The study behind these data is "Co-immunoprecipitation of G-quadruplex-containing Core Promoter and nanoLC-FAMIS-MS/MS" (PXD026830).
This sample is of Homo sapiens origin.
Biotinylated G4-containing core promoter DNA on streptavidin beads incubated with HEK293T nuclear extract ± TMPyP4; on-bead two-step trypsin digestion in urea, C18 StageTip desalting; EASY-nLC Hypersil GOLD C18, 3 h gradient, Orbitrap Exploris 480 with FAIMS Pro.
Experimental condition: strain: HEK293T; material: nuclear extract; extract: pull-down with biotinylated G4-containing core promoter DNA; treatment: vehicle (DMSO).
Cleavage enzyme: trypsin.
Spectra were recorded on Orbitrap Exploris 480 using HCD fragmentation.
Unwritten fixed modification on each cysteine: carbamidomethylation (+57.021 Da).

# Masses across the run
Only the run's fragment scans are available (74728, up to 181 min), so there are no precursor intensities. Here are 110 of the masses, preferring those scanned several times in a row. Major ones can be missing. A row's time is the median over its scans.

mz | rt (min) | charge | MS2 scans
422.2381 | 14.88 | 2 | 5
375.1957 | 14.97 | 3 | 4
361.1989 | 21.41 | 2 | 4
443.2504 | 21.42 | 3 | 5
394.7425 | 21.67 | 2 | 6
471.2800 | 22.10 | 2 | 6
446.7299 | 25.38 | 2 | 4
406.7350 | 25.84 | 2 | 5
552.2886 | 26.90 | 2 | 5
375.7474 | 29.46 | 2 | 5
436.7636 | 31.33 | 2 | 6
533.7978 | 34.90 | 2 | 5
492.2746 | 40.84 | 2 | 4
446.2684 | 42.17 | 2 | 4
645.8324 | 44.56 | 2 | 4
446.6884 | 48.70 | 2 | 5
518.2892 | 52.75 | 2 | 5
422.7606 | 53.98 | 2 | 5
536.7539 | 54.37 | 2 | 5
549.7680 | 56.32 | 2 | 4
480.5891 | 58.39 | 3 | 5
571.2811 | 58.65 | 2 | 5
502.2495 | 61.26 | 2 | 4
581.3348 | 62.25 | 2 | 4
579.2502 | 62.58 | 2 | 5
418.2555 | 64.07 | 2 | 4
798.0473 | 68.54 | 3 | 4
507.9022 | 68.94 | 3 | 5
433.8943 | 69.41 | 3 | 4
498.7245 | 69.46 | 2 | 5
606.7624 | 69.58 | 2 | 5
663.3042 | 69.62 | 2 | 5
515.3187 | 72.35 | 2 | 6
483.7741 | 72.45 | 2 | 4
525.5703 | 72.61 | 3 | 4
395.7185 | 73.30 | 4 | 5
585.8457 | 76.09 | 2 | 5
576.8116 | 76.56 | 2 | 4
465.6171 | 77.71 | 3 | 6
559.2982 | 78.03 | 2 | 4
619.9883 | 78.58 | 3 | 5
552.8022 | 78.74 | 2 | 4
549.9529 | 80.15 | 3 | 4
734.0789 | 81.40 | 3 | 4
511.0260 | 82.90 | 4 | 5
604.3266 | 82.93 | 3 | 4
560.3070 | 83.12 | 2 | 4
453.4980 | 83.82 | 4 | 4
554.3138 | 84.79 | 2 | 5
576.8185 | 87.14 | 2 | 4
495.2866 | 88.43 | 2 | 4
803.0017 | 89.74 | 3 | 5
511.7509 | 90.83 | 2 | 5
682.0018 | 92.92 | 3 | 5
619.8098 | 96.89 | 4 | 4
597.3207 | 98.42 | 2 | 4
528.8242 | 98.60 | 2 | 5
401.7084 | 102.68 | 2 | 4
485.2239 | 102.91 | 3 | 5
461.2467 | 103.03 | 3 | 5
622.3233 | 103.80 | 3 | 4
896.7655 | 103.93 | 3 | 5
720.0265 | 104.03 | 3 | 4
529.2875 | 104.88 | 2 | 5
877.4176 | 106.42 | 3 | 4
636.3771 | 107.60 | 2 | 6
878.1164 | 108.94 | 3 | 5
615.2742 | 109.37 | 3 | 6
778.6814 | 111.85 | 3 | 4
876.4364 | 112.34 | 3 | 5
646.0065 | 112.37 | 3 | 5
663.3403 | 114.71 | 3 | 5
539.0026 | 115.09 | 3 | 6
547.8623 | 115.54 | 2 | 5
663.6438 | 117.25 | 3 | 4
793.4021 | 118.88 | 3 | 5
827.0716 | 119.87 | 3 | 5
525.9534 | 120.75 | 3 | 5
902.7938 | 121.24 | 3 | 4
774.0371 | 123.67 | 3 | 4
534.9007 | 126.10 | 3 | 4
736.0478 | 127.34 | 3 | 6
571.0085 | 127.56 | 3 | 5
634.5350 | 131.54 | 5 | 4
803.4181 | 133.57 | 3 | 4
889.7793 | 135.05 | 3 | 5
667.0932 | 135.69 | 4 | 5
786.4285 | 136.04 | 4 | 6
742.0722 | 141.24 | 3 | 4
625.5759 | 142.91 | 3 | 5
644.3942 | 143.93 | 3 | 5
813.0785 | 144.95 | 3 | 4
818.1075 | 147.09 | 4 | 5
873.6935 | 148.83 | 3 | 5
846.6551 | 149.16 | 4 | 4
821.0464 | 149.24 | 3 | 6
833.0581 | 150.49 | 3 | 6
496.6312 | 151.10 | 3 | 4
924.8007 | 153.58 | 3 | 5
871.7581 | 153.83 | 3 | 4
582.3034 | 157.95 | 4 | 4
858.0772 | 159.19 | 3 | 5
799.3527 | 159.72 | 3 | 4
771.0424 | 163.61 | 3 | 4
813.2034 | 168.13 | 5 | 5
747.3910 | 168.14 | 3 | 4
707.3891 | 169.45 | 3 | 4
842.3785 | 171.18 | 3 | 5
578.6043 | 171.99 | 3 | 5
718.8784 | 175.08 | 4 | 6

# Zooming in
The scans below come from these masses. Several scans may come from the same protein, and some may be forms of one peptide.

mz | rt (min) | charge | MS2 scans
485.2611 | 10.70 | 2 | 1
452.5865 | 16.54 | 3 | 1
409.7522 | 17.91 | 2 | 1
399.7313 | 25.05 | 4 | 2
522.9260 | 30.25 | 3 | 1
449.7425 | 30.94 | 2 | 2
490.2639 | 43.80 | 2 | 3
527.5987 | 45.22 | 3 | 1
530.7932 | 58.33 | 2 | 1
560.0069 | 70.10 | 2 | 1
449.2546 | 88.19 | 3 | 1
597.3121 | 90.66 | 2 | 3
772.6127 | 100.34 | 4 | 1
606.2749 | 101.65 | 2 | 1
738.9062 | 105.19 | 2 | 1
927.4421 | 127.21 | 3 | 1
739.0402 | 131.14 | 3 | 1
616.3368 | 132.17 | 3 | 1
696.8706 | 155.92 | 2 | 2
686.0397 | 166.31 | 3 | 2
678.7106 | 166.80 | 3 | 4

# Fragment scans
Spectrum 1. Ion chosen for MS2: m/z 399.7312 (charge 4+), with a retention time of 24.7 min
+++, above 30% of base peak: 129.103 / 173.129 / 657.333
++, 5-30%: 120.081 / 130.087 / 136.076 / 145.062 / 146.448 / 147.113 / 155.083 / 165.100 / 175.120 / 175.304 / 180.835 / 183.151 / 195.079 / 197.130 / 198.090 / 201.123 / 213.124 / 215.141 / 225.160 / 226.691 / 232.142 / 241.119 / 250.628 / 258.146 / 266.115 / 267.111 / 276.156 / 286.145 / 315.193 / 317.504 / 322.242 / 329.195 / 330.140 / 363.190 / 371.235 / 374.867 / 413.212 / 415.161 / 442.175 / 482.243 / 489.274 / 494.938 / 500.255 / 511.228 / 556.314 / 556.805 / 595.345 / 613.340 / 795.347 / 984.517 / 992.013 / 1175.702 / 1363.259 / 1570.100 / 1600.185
Putative peptide: LKEIKEELLHSEK (99%)
From: Probable ATP-dependent RNA helicase DDX56 (DDX56, Q9NY93)
Annotated peaks: 147.113 [y1], 276.156 [y2], 363.190 [y3], 500.255 [y4], 250.628 [y4++], 613.340 [y5], 984.517 [y8], 556.805 [y9++], 494.938 [y12+++], 371.235 [b3], 129.103 [y1-H2O], 130.087 [y1-NH3], 258.146 [y2-H2O], 482.243 [y4-H2O], 225.160 [b2-NH3]

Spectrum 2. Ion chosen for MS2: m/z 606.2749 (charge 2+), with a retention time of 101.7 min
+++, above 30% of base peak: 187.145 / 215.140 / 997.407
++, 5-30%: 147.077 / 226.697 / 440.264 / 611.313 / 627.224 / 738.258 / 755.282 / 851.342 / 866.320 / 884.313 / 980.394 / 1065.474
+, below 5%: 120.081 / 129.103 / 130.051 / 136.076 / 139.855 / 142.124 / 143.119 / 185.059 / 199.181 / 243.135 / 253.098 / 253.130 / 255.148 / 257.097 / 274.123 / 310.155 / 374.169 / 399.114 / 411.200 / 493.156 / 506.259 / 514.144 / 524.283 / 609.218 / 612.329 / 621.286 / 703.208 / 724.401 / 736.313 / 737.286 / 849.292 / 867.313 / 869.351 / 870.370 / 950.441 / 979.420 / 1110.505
Putative peptide: TLLEQLDDDQ + a sodium ion in place of a proton (+21.982 Da) (site open) (90%)
From: Pre-mRNA-processing factor 40 homolog A (PRPF40A, O75400)
Annotated peaks: 147.077 [y1], 399.114 [y3], 514.144 [y4], 627.224 [y5], 755.282 [y6], 884.313 [y7], 997.407 [y8], 1110.505 [y9], 215.140 [b2], 950.441 [b8], 1065.474 [b9], 130.051 [y1-NH3], 609.218 [y5-H2O], 737.286 [y6-H2O], 738.258 [y6-NH3], 866.320 [y7-H2O], 867.313 [y7-NH3], 980.394 [y8-NH3], 187.145 [a2], 243.135 [LE internal]

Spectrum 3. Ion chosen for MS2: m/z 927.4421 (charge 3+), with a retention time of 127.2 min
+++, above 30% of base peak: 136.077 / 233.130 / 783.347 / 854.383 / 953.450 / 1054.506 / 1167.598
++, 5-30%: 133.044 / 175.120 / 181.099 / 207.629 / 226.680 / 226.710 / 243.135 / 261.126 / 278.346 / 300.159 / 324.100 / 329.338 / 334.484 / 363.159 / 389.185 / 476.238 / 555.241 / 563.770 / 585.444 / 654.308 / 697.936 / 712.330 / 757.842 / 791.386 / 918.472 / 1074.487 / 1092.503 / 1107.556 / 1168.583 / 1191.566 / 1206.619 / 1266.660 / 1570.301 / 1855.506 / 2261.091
Putative peptide: LEGVDPEHQSVYCVLTVAEVCGYR (99%)
From: Lethal(3)malignant brain tumor-like protein 3 (L3MBTL3, Q96JM7)
Annotated peaks: 175.120 [y1], 555.241 [y4], 654.308 [y5], 783.347 [y6], 854.383 [y7], 953.450 [y8], 1054.506 [y9], 1167.598 [y10], 1266.660 [y11], 243.135 [b2], 300.159 [b3], 1092.503 [b10], 1191.566 [b11], 757.842 [b13++], 1074.487 [b10-H2O], 133.044 [imm(C(cam))], 136.077 [imm(Y)]

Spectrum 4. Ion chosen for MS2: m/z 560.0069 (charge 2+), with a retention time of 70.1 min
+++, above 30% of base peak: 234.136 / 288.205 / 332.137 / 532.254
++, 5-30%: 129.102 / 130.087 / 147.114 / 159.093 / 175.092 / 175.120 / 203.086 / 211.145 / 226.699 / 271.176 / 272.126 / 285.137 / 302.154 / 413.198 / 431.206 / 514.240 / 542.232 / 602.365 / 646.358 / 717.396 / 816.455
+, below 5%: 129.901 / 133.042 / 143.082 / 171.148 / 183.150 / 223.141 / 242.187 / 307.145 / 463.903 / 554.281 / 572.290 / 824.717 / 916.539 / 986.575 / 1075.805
Putative peptide: no reliable match

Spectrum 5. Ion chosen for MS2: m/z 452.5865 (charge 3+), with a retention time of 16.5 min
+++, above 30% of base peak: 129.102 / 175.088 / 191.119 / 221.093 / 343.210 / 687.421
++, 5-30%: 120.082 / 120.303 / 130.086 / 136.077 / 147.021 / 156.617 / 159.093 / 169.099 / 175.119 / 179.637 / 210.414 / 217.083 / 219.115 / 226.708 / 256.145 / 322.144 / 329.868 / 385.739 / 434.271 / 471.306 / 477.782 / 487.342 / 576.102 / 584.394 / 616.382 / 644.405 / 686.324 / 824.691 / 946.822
Putative peptide: GKTDSPWIKPAR (99%)
From: Histone-lysine N-methyltransferase EHMT1 (EHMT1, Q9H9B1)
Annotated peaks: 175.119 [y1], 343.210 [y3], 471.306 [y4], 584.394 [y5], 385.739 [y6++], 477.782 [y8++], 169.099 [b2-NH3], 159.093 [imm(W)]

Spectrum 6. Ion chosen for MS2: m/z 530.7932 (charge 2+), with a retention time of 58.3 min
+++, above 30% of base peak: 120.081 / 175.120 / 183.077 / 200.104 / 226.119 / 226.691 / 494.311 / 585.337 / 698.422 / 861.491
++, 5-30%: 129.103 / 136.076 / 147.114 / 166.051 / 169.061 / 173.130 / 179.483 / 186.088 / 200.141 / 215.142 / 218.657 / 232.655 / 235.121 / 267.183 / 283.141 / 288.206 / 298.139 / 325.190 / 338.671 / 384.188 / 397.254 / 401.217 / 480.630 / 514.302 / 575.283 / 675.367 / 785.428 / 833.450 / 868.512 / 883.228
Putative peptide: AQYLALPER (99%)
From: Homeobox protein DLX-3 (DLX3, O60479)
Annotated peaks: 175.120 [y1], 401.217 [y3], 514.302 [y4], 585.337 [y5], 698.422 [y6], 861.491 [y7], 200.104 [b2], 384.188 [y3-NH3], 183.077 [b2-NH3], 136.076 [imm(Y)]

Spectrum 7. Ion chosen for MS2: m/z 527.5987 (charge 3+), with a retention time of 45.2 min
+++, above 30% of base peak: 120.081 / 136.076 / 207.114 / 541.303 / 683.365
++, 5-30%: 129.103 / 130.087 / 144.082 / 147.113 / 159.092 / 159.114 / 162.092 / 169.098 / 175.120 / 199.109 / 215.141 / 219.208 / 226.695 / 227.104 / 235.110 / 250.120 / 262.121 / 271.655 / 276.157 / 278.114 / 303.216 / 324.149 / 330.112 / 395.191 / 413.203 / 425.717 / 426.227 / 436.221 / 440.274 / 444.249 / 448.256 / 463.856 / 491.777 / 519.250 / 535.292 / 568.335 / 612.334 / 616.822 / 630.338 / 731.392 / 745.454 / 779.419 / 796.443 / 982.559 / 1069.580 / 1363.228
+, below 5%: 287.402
Putative peptide: SFNYSSVLDQHKR (99%)
From: Zinc finger protein 62 homolog (ZFP62, Q8NB50)
Annotated peaks: 175.120 [y1], 303.216 [y2], 440.274 [y3], 568.335 [y4], 683.365 [y5], 796.443 [y6], 448.256 [y7++], 982.559 [y8], 491.777 [y8++], 1069.580 [y9], 535.292 [y9++], 616.822 [y10++], 235.110 [b2], 276.157 [y4-NH3++], 779.419 [y6-NH3], 207.114 [a2], 250.120 [NY-CO internal], 262.121 [FN internal], 278.114 [NY internal], 120.081 [imm(F)], 136.076 [imm(Y)]

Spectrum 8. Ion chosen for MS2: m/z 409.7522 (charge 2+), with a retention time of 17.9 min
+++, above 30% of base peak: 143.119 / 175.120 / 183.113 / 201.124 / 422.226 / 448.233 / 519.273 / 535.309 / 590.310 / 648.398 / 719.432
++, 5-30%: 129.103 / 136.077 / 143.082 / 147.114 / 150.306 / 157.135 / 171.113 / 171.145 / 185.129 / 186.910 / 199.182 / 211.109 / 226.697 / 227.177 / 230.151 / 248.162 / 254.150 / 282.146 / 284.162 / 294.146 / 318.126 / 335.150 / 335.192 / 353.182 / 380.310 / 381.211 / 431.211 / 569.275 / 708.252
Putative peptide: VAIISSTK (99%)
From: Pre-mRNA-processing factor 40 homolog A (PRPF40A, O75400)
Annotated peaks: 147.114 [y1], 248.162 [y2], 335.192 [y3], 422.226 [y4], 535.309 [y5], 648.398 [y6], 719.432 [y7], 171.113 [b2], 129.103 [y1-H2O], 230.151 [y2-H2O], 143.119 [a2]

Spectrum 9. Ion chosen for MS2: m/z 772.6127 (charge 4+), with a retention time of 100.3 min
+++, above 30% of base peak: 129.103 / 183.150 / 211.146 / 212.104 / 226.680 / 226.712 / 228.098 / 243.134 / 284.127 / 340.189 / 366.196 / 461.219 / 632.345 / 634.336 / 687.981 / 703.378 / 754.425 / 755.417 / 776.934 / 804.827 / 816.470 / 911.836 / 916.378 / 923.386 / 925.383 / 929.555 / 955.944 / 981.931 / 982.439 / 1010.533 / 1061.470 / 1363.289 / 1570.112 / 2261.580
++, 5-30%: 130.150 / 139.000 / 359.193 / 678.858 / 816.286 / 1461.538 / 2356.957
Putative peptide: TGHPLQPPLSPLELMEASEHGGCSTPGCK (60%) / anything else (40%)
From: Lethal(3)malignant brain tumor-like protein 3 (L3MBTL3, Q96JM7), if the peptide is right
Annotated peaks: 461.219 [y4], 923.386 [y9], 925.383 [y17++], 981.931 [y18++], 634.336 [b6], 366.196 [b7++], 129.103 [y1-H2O], 916.378 [y17-H2O++], 1010.533 [b10-H2O], 982.439 [y18++ isotope]

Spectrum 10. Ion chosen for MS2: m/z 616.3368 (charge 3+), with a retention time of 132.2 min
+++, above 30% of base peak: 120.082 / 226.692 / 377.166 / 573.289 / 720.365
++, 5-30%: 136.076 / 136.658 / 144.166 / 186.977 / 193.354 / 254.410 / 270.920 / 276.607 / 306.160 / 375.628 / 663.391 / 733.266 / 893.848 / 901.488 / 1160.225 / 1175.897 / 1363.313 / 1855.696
Putative peptide: MKDLSLGGVLLFPVDDK (90%)
From: Chromodomain-helicase-DNA-binding protein 1-like (CHD1L, Q86WJ1)
Annotated peaks: 377.166 [y3], 573.289 [y5], 720.365 [y6], 901.488 [b9], 120.082 [imm(F)]

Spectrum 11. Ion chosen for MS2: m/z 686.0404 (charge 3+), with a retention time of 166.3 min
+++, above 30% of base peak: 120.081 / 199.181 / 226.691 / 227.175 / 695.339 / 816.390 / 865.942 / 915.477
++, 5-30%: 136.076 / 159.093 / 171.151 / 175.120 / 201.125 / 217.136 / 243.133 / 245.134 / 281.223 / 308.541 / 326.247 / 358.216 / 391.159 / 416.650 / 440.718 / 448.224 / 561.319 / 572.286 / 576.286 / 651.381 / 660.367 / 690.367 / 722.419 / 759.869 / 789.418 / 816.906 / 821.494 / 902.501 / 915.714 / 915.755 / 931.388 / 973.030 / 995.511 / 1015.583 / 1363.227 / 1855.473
Putative peptide: ILVVIEPLLIDEDYYAR with a sodium ion in place of a proton (+21.982 Da); the site is not settled (40%) / anything else (60%)
From: Splicing factor 3B subunit 1 (SF3B1, O75533), if the peptide is right
Annotated peaks: 175.120 [y1], 572.286 [y4], 695.339 [y11++], 759.869 [y12++], 816.390 [y13++], 865.942 [y14++], 915.477 [y15++], 227.175 [b2], 326.247 [b3], 199.181 [a2], 243.133 [IE internal], 136.076 [imm(Y)]

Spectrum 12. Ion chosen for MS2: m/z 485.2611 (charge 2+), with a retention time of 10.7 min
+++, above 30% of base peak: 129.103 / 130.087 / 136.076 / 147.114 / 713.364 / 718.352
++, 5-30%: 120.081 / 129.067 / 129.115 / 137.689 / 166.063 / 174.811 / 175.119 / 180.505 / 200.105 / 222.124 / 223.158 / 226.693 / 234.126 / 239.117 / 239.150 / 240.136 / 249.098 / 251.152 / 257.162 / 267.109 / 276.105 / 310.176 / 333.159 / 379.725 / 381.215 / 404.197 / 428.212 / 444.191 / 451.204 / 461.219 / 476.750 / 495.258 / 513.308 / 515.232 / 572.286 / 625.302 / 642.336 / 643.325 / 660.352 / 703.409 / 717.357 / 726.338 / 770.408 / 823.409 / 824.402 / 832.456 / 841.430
Putative peptide: KQAFNAYK (99%)
From: Pre-mRNA-processing factor 40 homolog A (PRPF40A, O75400) (or a close relative)
Annotated peaks: 147.114 [y1], 310.176 [y2], 381.215 [y3], 495.258 [y4], 642.336 [y5], 713.364 [y6], 841.430 [y7], 257.162 [b2], 660.352 [b6], 823.409 [b7], 129.103 [y1-H2O], 130.087 [y1-NH3], 625.302 [y5-NH3], 824.402 [y7-NH3], 239.150 [b2-H2O], 240.136 [b2-NH3], 572.286 [b5-NH3], 643.325 [b6-NH3], 476.750 [prec-NH3++], 200.105 [QA internal], 333.159 [AFN internal], 404.197 [AFNA internal], 461.219 [QAFN internal], 120.081 [imm(F)], 136.076 [imm(Y)]

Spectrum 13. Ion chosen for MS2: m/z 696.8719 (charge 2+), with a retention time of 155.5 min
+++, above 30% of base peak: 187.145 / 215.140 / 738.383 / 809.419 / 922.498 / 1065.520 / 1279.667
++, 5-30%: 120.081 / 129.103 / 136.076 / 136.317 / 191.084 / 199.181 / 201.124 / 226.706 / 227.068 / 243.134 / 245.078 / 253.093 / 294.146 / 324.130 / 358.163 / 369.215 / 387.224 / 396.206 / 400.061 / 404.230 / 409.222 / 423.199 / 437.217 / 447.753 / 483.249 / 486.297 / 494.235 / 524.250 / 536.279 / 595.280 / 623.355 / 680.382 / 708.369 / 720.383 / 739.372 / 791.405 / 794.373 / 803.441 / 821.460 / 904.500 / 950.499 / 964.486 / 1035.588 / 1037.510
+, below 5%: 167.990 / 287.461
Putative peptide: LEDIPAFFELAK (90%)
From: Tetratricopeptide repeat protein 21A (TTC21A, Q8NDW8)
Annotated peaks: 922.498 [y8], 1035.588 [y9], 1279.667 [y11], 243.134 [b2], 358.163 [b3], 129.103 [y1-H2O], 201.124 [y2-NH3], 404.230 [y7-H2O++], 904.500 [y8-H2O], 215.140 [a2], 120.081 [imm(F)]

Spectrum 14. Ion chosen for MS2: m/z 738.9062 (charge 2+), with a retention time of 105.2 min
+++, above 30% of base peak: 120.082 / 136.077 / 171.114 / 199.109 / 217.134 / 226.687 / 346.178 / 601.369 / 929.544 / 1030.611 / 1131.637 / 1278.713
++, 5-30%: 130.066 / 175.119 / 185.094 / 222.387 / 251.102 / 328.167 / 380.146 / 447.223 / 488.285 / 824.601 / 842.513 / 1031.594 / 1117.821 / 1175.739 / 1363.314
Putative peptide: TPFTTSQLLALER (99%)
From: Homeobox protein MSX-2 (MSX2, P35548)
Annotated peaks: 175.119 [y1], 488.285 [y4], 601.369 [y5], 842.513 [y7], 929.544 [y8], 1131.637 [y10], 1278.713 [y11], 199.109 [b2], 346.178 [b3], 447.223 [b4], 328.167 [b3-H2O], 171.114 [a2], 120.082 [imm(F)]

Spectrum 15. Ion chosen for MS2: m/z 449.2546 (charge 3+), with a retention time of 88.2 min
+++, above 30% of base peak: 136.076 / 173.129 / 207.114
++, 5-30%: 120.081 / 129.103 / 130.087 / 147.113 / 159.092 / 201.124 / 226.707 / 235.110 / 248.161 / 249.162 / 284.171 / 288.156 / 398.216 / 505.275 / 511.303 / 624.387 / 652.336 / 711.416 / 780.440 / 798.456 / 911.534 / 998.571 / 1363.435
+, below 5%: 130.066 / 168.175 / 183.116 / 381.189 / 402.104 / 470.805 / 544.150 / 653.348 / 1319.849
Putative peptide: AYISLSSLINHK (99%)
From: Zinc finger protein 62 homolog (ZFP62, Q8NB50)
Annotated peaks: 147.113 [y1], 284.171 [y2], 398.216 [y3], 511.303 [y4], 624.387 [y5], 711.416 [y6], 798.456 [y7], 911.534 [y8], 998.571 [y9], 235.110 [b2], 129.103 [y1-H2O], 130.087 [y1-NH3], 381.189 [y3-NH3], 780.440 [y7-H2O], 207.114 [a2], 173.129 [IS-CO internal], 201.124 [IS internal], 288.156 [SLS internal], 136.076 [imm(Y)]

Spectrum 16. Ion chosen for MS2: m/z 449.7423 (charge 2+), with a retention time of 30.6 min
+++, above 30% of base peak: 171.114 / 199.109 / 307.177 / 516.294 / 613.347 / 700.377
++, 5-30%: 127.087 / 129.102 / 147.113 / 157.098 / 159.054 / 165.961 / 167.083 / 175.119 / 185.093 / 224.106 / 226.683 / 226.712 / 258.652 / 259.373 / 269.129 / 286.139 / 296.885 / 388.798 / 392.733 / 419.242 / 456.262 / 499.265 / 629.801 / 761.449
Putative peptide: TPSPPPFR (99%)
From: Arginine/serine-rich coiled-coil protein 2 (RSRC2, Q7L4I2)
Annotated peaks: 175.119 [y1], 419.242 [y3], 516.294 [y4], 258.652 [y4++], 613.347 [y5], 307.177 [y5++], 700.377 [y6], 199.109 [b2], 286.139 [b3], 499.265 [y4-NH3], 171.114 [a2], 157.098 [PS-CO internal], 167.083 [PS-H2O internal], 185.093 [PS internal]

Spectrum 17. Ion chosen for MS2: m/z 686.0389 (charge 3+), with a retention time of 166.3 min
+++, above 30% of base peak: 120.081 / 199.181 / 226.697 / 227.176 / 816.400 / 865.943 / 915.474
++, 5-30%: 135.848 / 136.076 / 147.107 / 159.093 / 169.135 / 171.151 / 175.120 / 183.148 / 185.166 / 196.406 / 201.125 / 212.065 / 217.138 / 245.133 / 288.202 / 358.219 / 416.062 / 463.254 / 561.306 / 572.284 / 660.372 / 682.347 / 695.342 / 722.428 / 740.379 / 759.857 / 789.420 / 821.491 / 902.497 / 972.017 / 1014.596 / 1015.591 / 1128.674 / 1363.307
Putative peptide: ILVVIEPLLIDEDYYAR + a sodium ion in place of a proton (+21.982 Da) (site open) (90%)
From: Splicing factor 3B subunit 1 (SF3B1, O75533)
Annotated peaks: 175.120 [y1], 572.284 [y4], 695.342 [y11++], 759.857 [y12++], 816.400 [y13++], 865.943 [y14++], 915.474 [y15++], 972.017 [y16++], 227.176 [b2], 199.181 [a2], 136.076 [imm(Y)]

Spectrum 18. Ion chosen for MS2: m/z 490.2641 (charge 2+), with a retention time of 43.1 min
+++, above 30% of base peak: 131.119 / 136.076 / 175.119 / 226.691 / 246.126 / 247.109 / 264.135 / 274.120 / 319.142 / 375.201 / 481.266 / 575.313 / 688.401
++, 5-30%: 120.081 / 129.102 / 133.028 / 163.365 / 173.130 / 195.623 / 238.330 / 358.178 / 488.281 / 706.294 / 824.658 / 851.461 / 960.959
Putative peptide: QYLSIAER (99%)
From: Homeobox protein MSX-2 (MSX2, P35548) (or a close relative)
Annotated peaks: 175.119 [y1], 375.201 [y3], 488.281 [y4], 575.313 [y5], 688.401 [y6], 851.461 [y7], 358.178 [y3-NH3], 274.120 [b2-H2O], 264.135 [a2], 481.266 [prec-H2O++], 136.076 [imm(Y)]

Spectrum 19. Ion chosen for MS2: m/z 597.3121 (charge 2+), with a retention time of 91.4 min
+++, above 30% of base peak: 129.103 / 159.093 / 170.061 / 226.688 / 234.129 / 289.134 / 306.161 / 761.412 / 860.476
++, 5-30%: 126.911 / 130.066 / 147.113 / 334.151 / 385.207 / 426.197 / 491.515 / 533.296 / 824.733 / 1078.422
Putative peptide: no confident match

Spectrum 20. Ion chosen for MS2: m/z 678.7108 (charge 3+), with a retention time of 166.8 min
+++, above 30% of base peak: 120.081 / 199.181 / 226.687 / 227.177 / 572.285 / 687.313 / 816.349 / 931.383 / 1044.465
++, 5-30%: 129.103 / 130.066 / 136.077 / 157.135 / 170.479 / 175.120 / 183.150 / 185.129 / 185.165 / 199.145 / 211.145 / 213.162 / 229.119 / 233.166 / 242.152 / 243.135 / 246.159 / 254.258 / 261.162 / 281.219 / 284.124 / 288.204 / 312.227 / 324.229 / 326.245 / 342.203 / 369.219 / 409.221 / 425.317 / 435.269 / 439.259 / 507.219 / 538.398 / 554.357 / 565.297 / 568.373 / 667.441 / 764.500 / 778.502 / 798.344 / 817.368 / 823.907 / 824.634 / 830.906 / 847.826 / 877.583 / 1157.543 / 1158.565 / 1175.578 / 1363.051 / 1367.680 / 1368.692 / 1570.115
Relative to scan 17, the neutral mass is about 21.98 Da lighter. Recurring here: scan 17's b2, y1 and y4.
Putative peptide: ILVVIEPLLIDEDYYAR (99%)
From: Splicing factor 3B subunit 1 (SF3B1, O75533)
Annotated peaks: 175.120 [y1], 246.159 [y2], 409.221 [y3], 572.285 [y4], 687.313 [y5], 816.349 [y6], 931.383 [y7], 1044.465 [y8], 1157.543 [y9], 1367.680 [y11], 227.177 [b2], 326.245 [b3], 425.317 [b4], 538.398 [b5], 667.441 [b6], 764.500 [b7], 877.583 [b8], 798.344 [y6-H2O], 199.181 [a2], 183.150 [PL-CO internal], 185.165 [LV-CO internal], 199.145 [VV internal], 211.145 [PL internal], 213.162 [LV internal], 229.119 [ID internal], 243.135 [IE internal], 312.227 [LVV internal], 324.229 [PLL internal], 342.203 [VIE internal], 439.259 [VIEP internal], 136.077 [imm(Y)], 1368.692 [y11 isotope]

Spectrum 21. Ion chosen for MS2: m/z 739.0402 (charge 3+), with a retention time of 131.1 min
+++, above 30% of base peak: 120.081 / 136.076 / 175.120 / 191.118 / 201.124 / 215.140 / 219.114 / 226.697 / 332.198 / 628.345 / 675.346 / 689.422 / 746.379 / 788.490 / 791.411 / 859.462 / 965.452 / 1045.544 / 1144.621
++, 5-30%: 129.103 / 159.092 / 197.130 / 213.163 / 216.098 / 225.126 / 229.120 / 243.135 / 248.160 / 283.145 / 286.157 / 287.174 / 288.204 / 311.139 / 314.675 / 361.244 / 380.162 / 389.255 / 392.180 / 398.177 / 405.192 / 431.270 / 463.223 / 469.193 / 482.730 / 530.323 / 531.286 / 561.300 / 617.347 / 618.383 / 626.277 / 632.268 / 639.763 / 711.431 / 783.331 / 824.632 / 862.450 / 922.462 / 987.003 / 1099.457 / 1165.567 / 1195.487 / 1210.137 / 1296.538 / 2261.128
Putative peptide: ELEDLEGYQNTIVAGSLITK with a sodium ion in place of a proton (+21.982 Da) (unlocalised) (40%) / anything else (60%)
From: Pre-mRNA-processing factor 40 homolog A (PRPF40A, O75400), if the peptide is right
Annotated peaks: 248.160 [y2], 361.244 [y3], 618.383 [y6], 689.422 [y7], 788.490 [y8], 922.462 [y17++], 987.003 [y18++], 243.135 [b2], 1099.457 [b9], 129.103 [y1-H2O], 225.126 [b2-H2O], 1195.487 [b10-H2O], 1296.538 [b11-H2O], 215.140 [a2], 216.098 [AGS internal], 463.223 [LEGY internal], 136.076 [imm(Y)]

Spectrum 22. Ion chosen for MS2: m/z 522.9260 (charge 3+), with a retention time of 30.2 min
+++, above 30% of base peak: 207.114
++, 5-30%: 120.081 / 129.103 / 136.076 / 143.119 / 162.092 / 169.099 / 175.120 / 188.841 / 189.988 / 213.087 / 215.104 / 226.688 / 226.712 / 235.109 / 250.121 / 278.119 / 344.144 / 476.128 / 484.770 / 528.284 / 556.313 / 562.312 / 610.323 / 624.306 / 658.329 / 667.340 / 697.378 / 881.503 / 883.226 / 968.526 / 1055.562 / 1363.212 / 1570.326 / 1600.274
Putative peptide: SFNYSSALEQHKR (99%)
From: Zinc finger protein 62 homolog (ZFP62, Q8NB50)
Annotated peaks: 175.120 [y1], 697.378 [y5], 881.503 [y7], 968.526 [y8], 484.770 [y8++], 1055.562 [y9], 528.284 [y9++], 235.109 [b2], 658.329 [y11-NH3++], 207.114 [a2], 120.081 [imm(F)], 136.076 [imm(Y)]

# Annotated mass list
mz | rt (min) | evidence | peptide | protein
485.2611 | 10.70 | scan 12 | KQAFNAYK | PRPF40A (or a close relative)
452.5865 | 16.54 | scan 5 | GKTDSPWIKPAR | EHMT1
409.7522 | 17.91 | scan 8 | VAIISSTK | PRPF40A
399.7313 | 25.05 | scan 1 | LKEIKEELLHSEK | DDX56
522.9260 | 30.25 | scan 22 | SFNYSSALEQHKR | ZFP62
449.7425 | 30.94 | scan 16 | TPSPPPFR | RSRC2
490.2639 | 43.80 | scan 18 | QYLSIAER | MSX2 (or a close relative)
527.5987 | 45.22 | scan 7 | SFNYSSVLDQHKR | ZFP62
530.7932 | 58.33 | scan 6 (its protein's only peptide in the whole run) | AQYLALPER | DLX3 (rests on one peptide)
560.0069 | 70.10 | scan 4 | unassigned | -
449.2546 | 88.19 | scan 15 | AYISLSSLINHK | ZFP62
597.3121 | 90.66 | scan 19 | unassigned | -
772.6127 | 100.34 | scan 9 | TGHPLQPPLSPLELMEASEHGGCSTPGCK (uncertain) | L3MBTL3, if the peptide is right
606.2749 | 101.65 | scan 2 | TLLEQLDDDQ plus a sodium ion in place of a proton (+21.982 Da), site not determined | PRPF40A
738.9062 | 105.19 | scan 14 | TPFTTSQLLALER | MSX2
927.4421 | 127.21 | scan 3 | LEGVDPEHQSVYCVLTVAEVCGYR | L3MBTL3
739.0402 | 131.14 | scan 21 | ELEDLEGYQNTIVAGSLITK, carrying a sodium ion in place of a proton (+21.982 Da) at an undetermined site (only a guess) | PRPF40A, if the peptide is right
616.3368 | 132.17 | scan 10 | MKDLSLGGVLLFPVDDK | CHD1L
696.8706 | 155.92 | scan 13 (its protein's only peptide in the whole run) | LEDIPAFFELAK | TTC21A (rests on one peptide)
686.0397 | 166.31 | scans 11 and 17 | ILVVIEPLLIDEDYYAR and a sodium ion in place of a proton (+21.982 Da), position not fixed by the fragments | SF3B1
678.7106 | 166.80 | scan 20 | ILVVIEPLLIDEDYYAR | SF3B1

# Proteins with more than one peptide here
- Scans 2, 8 and 12: 3 peptides of Pre-mRNA-processing factor 40 homolog A (PRPF40A, O75400). These scans cover residues 438-445, 700-707 and 948-957 of its 957 residues. 1 of the peptides could also come from a close relative. Scan 21 may belong here too.
- Scans 7, 15 and 22: 3 peptides of Zinc finger protein 62 homolog (ZFP62, Q8NB50). These scans cover residues 233-245, 513-525 and 569-580 of its 900 residues.
- Scans 14 and 18: 2 peptides of Homeobox protein MSX-2 (MSX2, P35548). These scans cover residues 147-159 and 165-172 of its 267 residues. 1 of the peptides could also come from a close relative.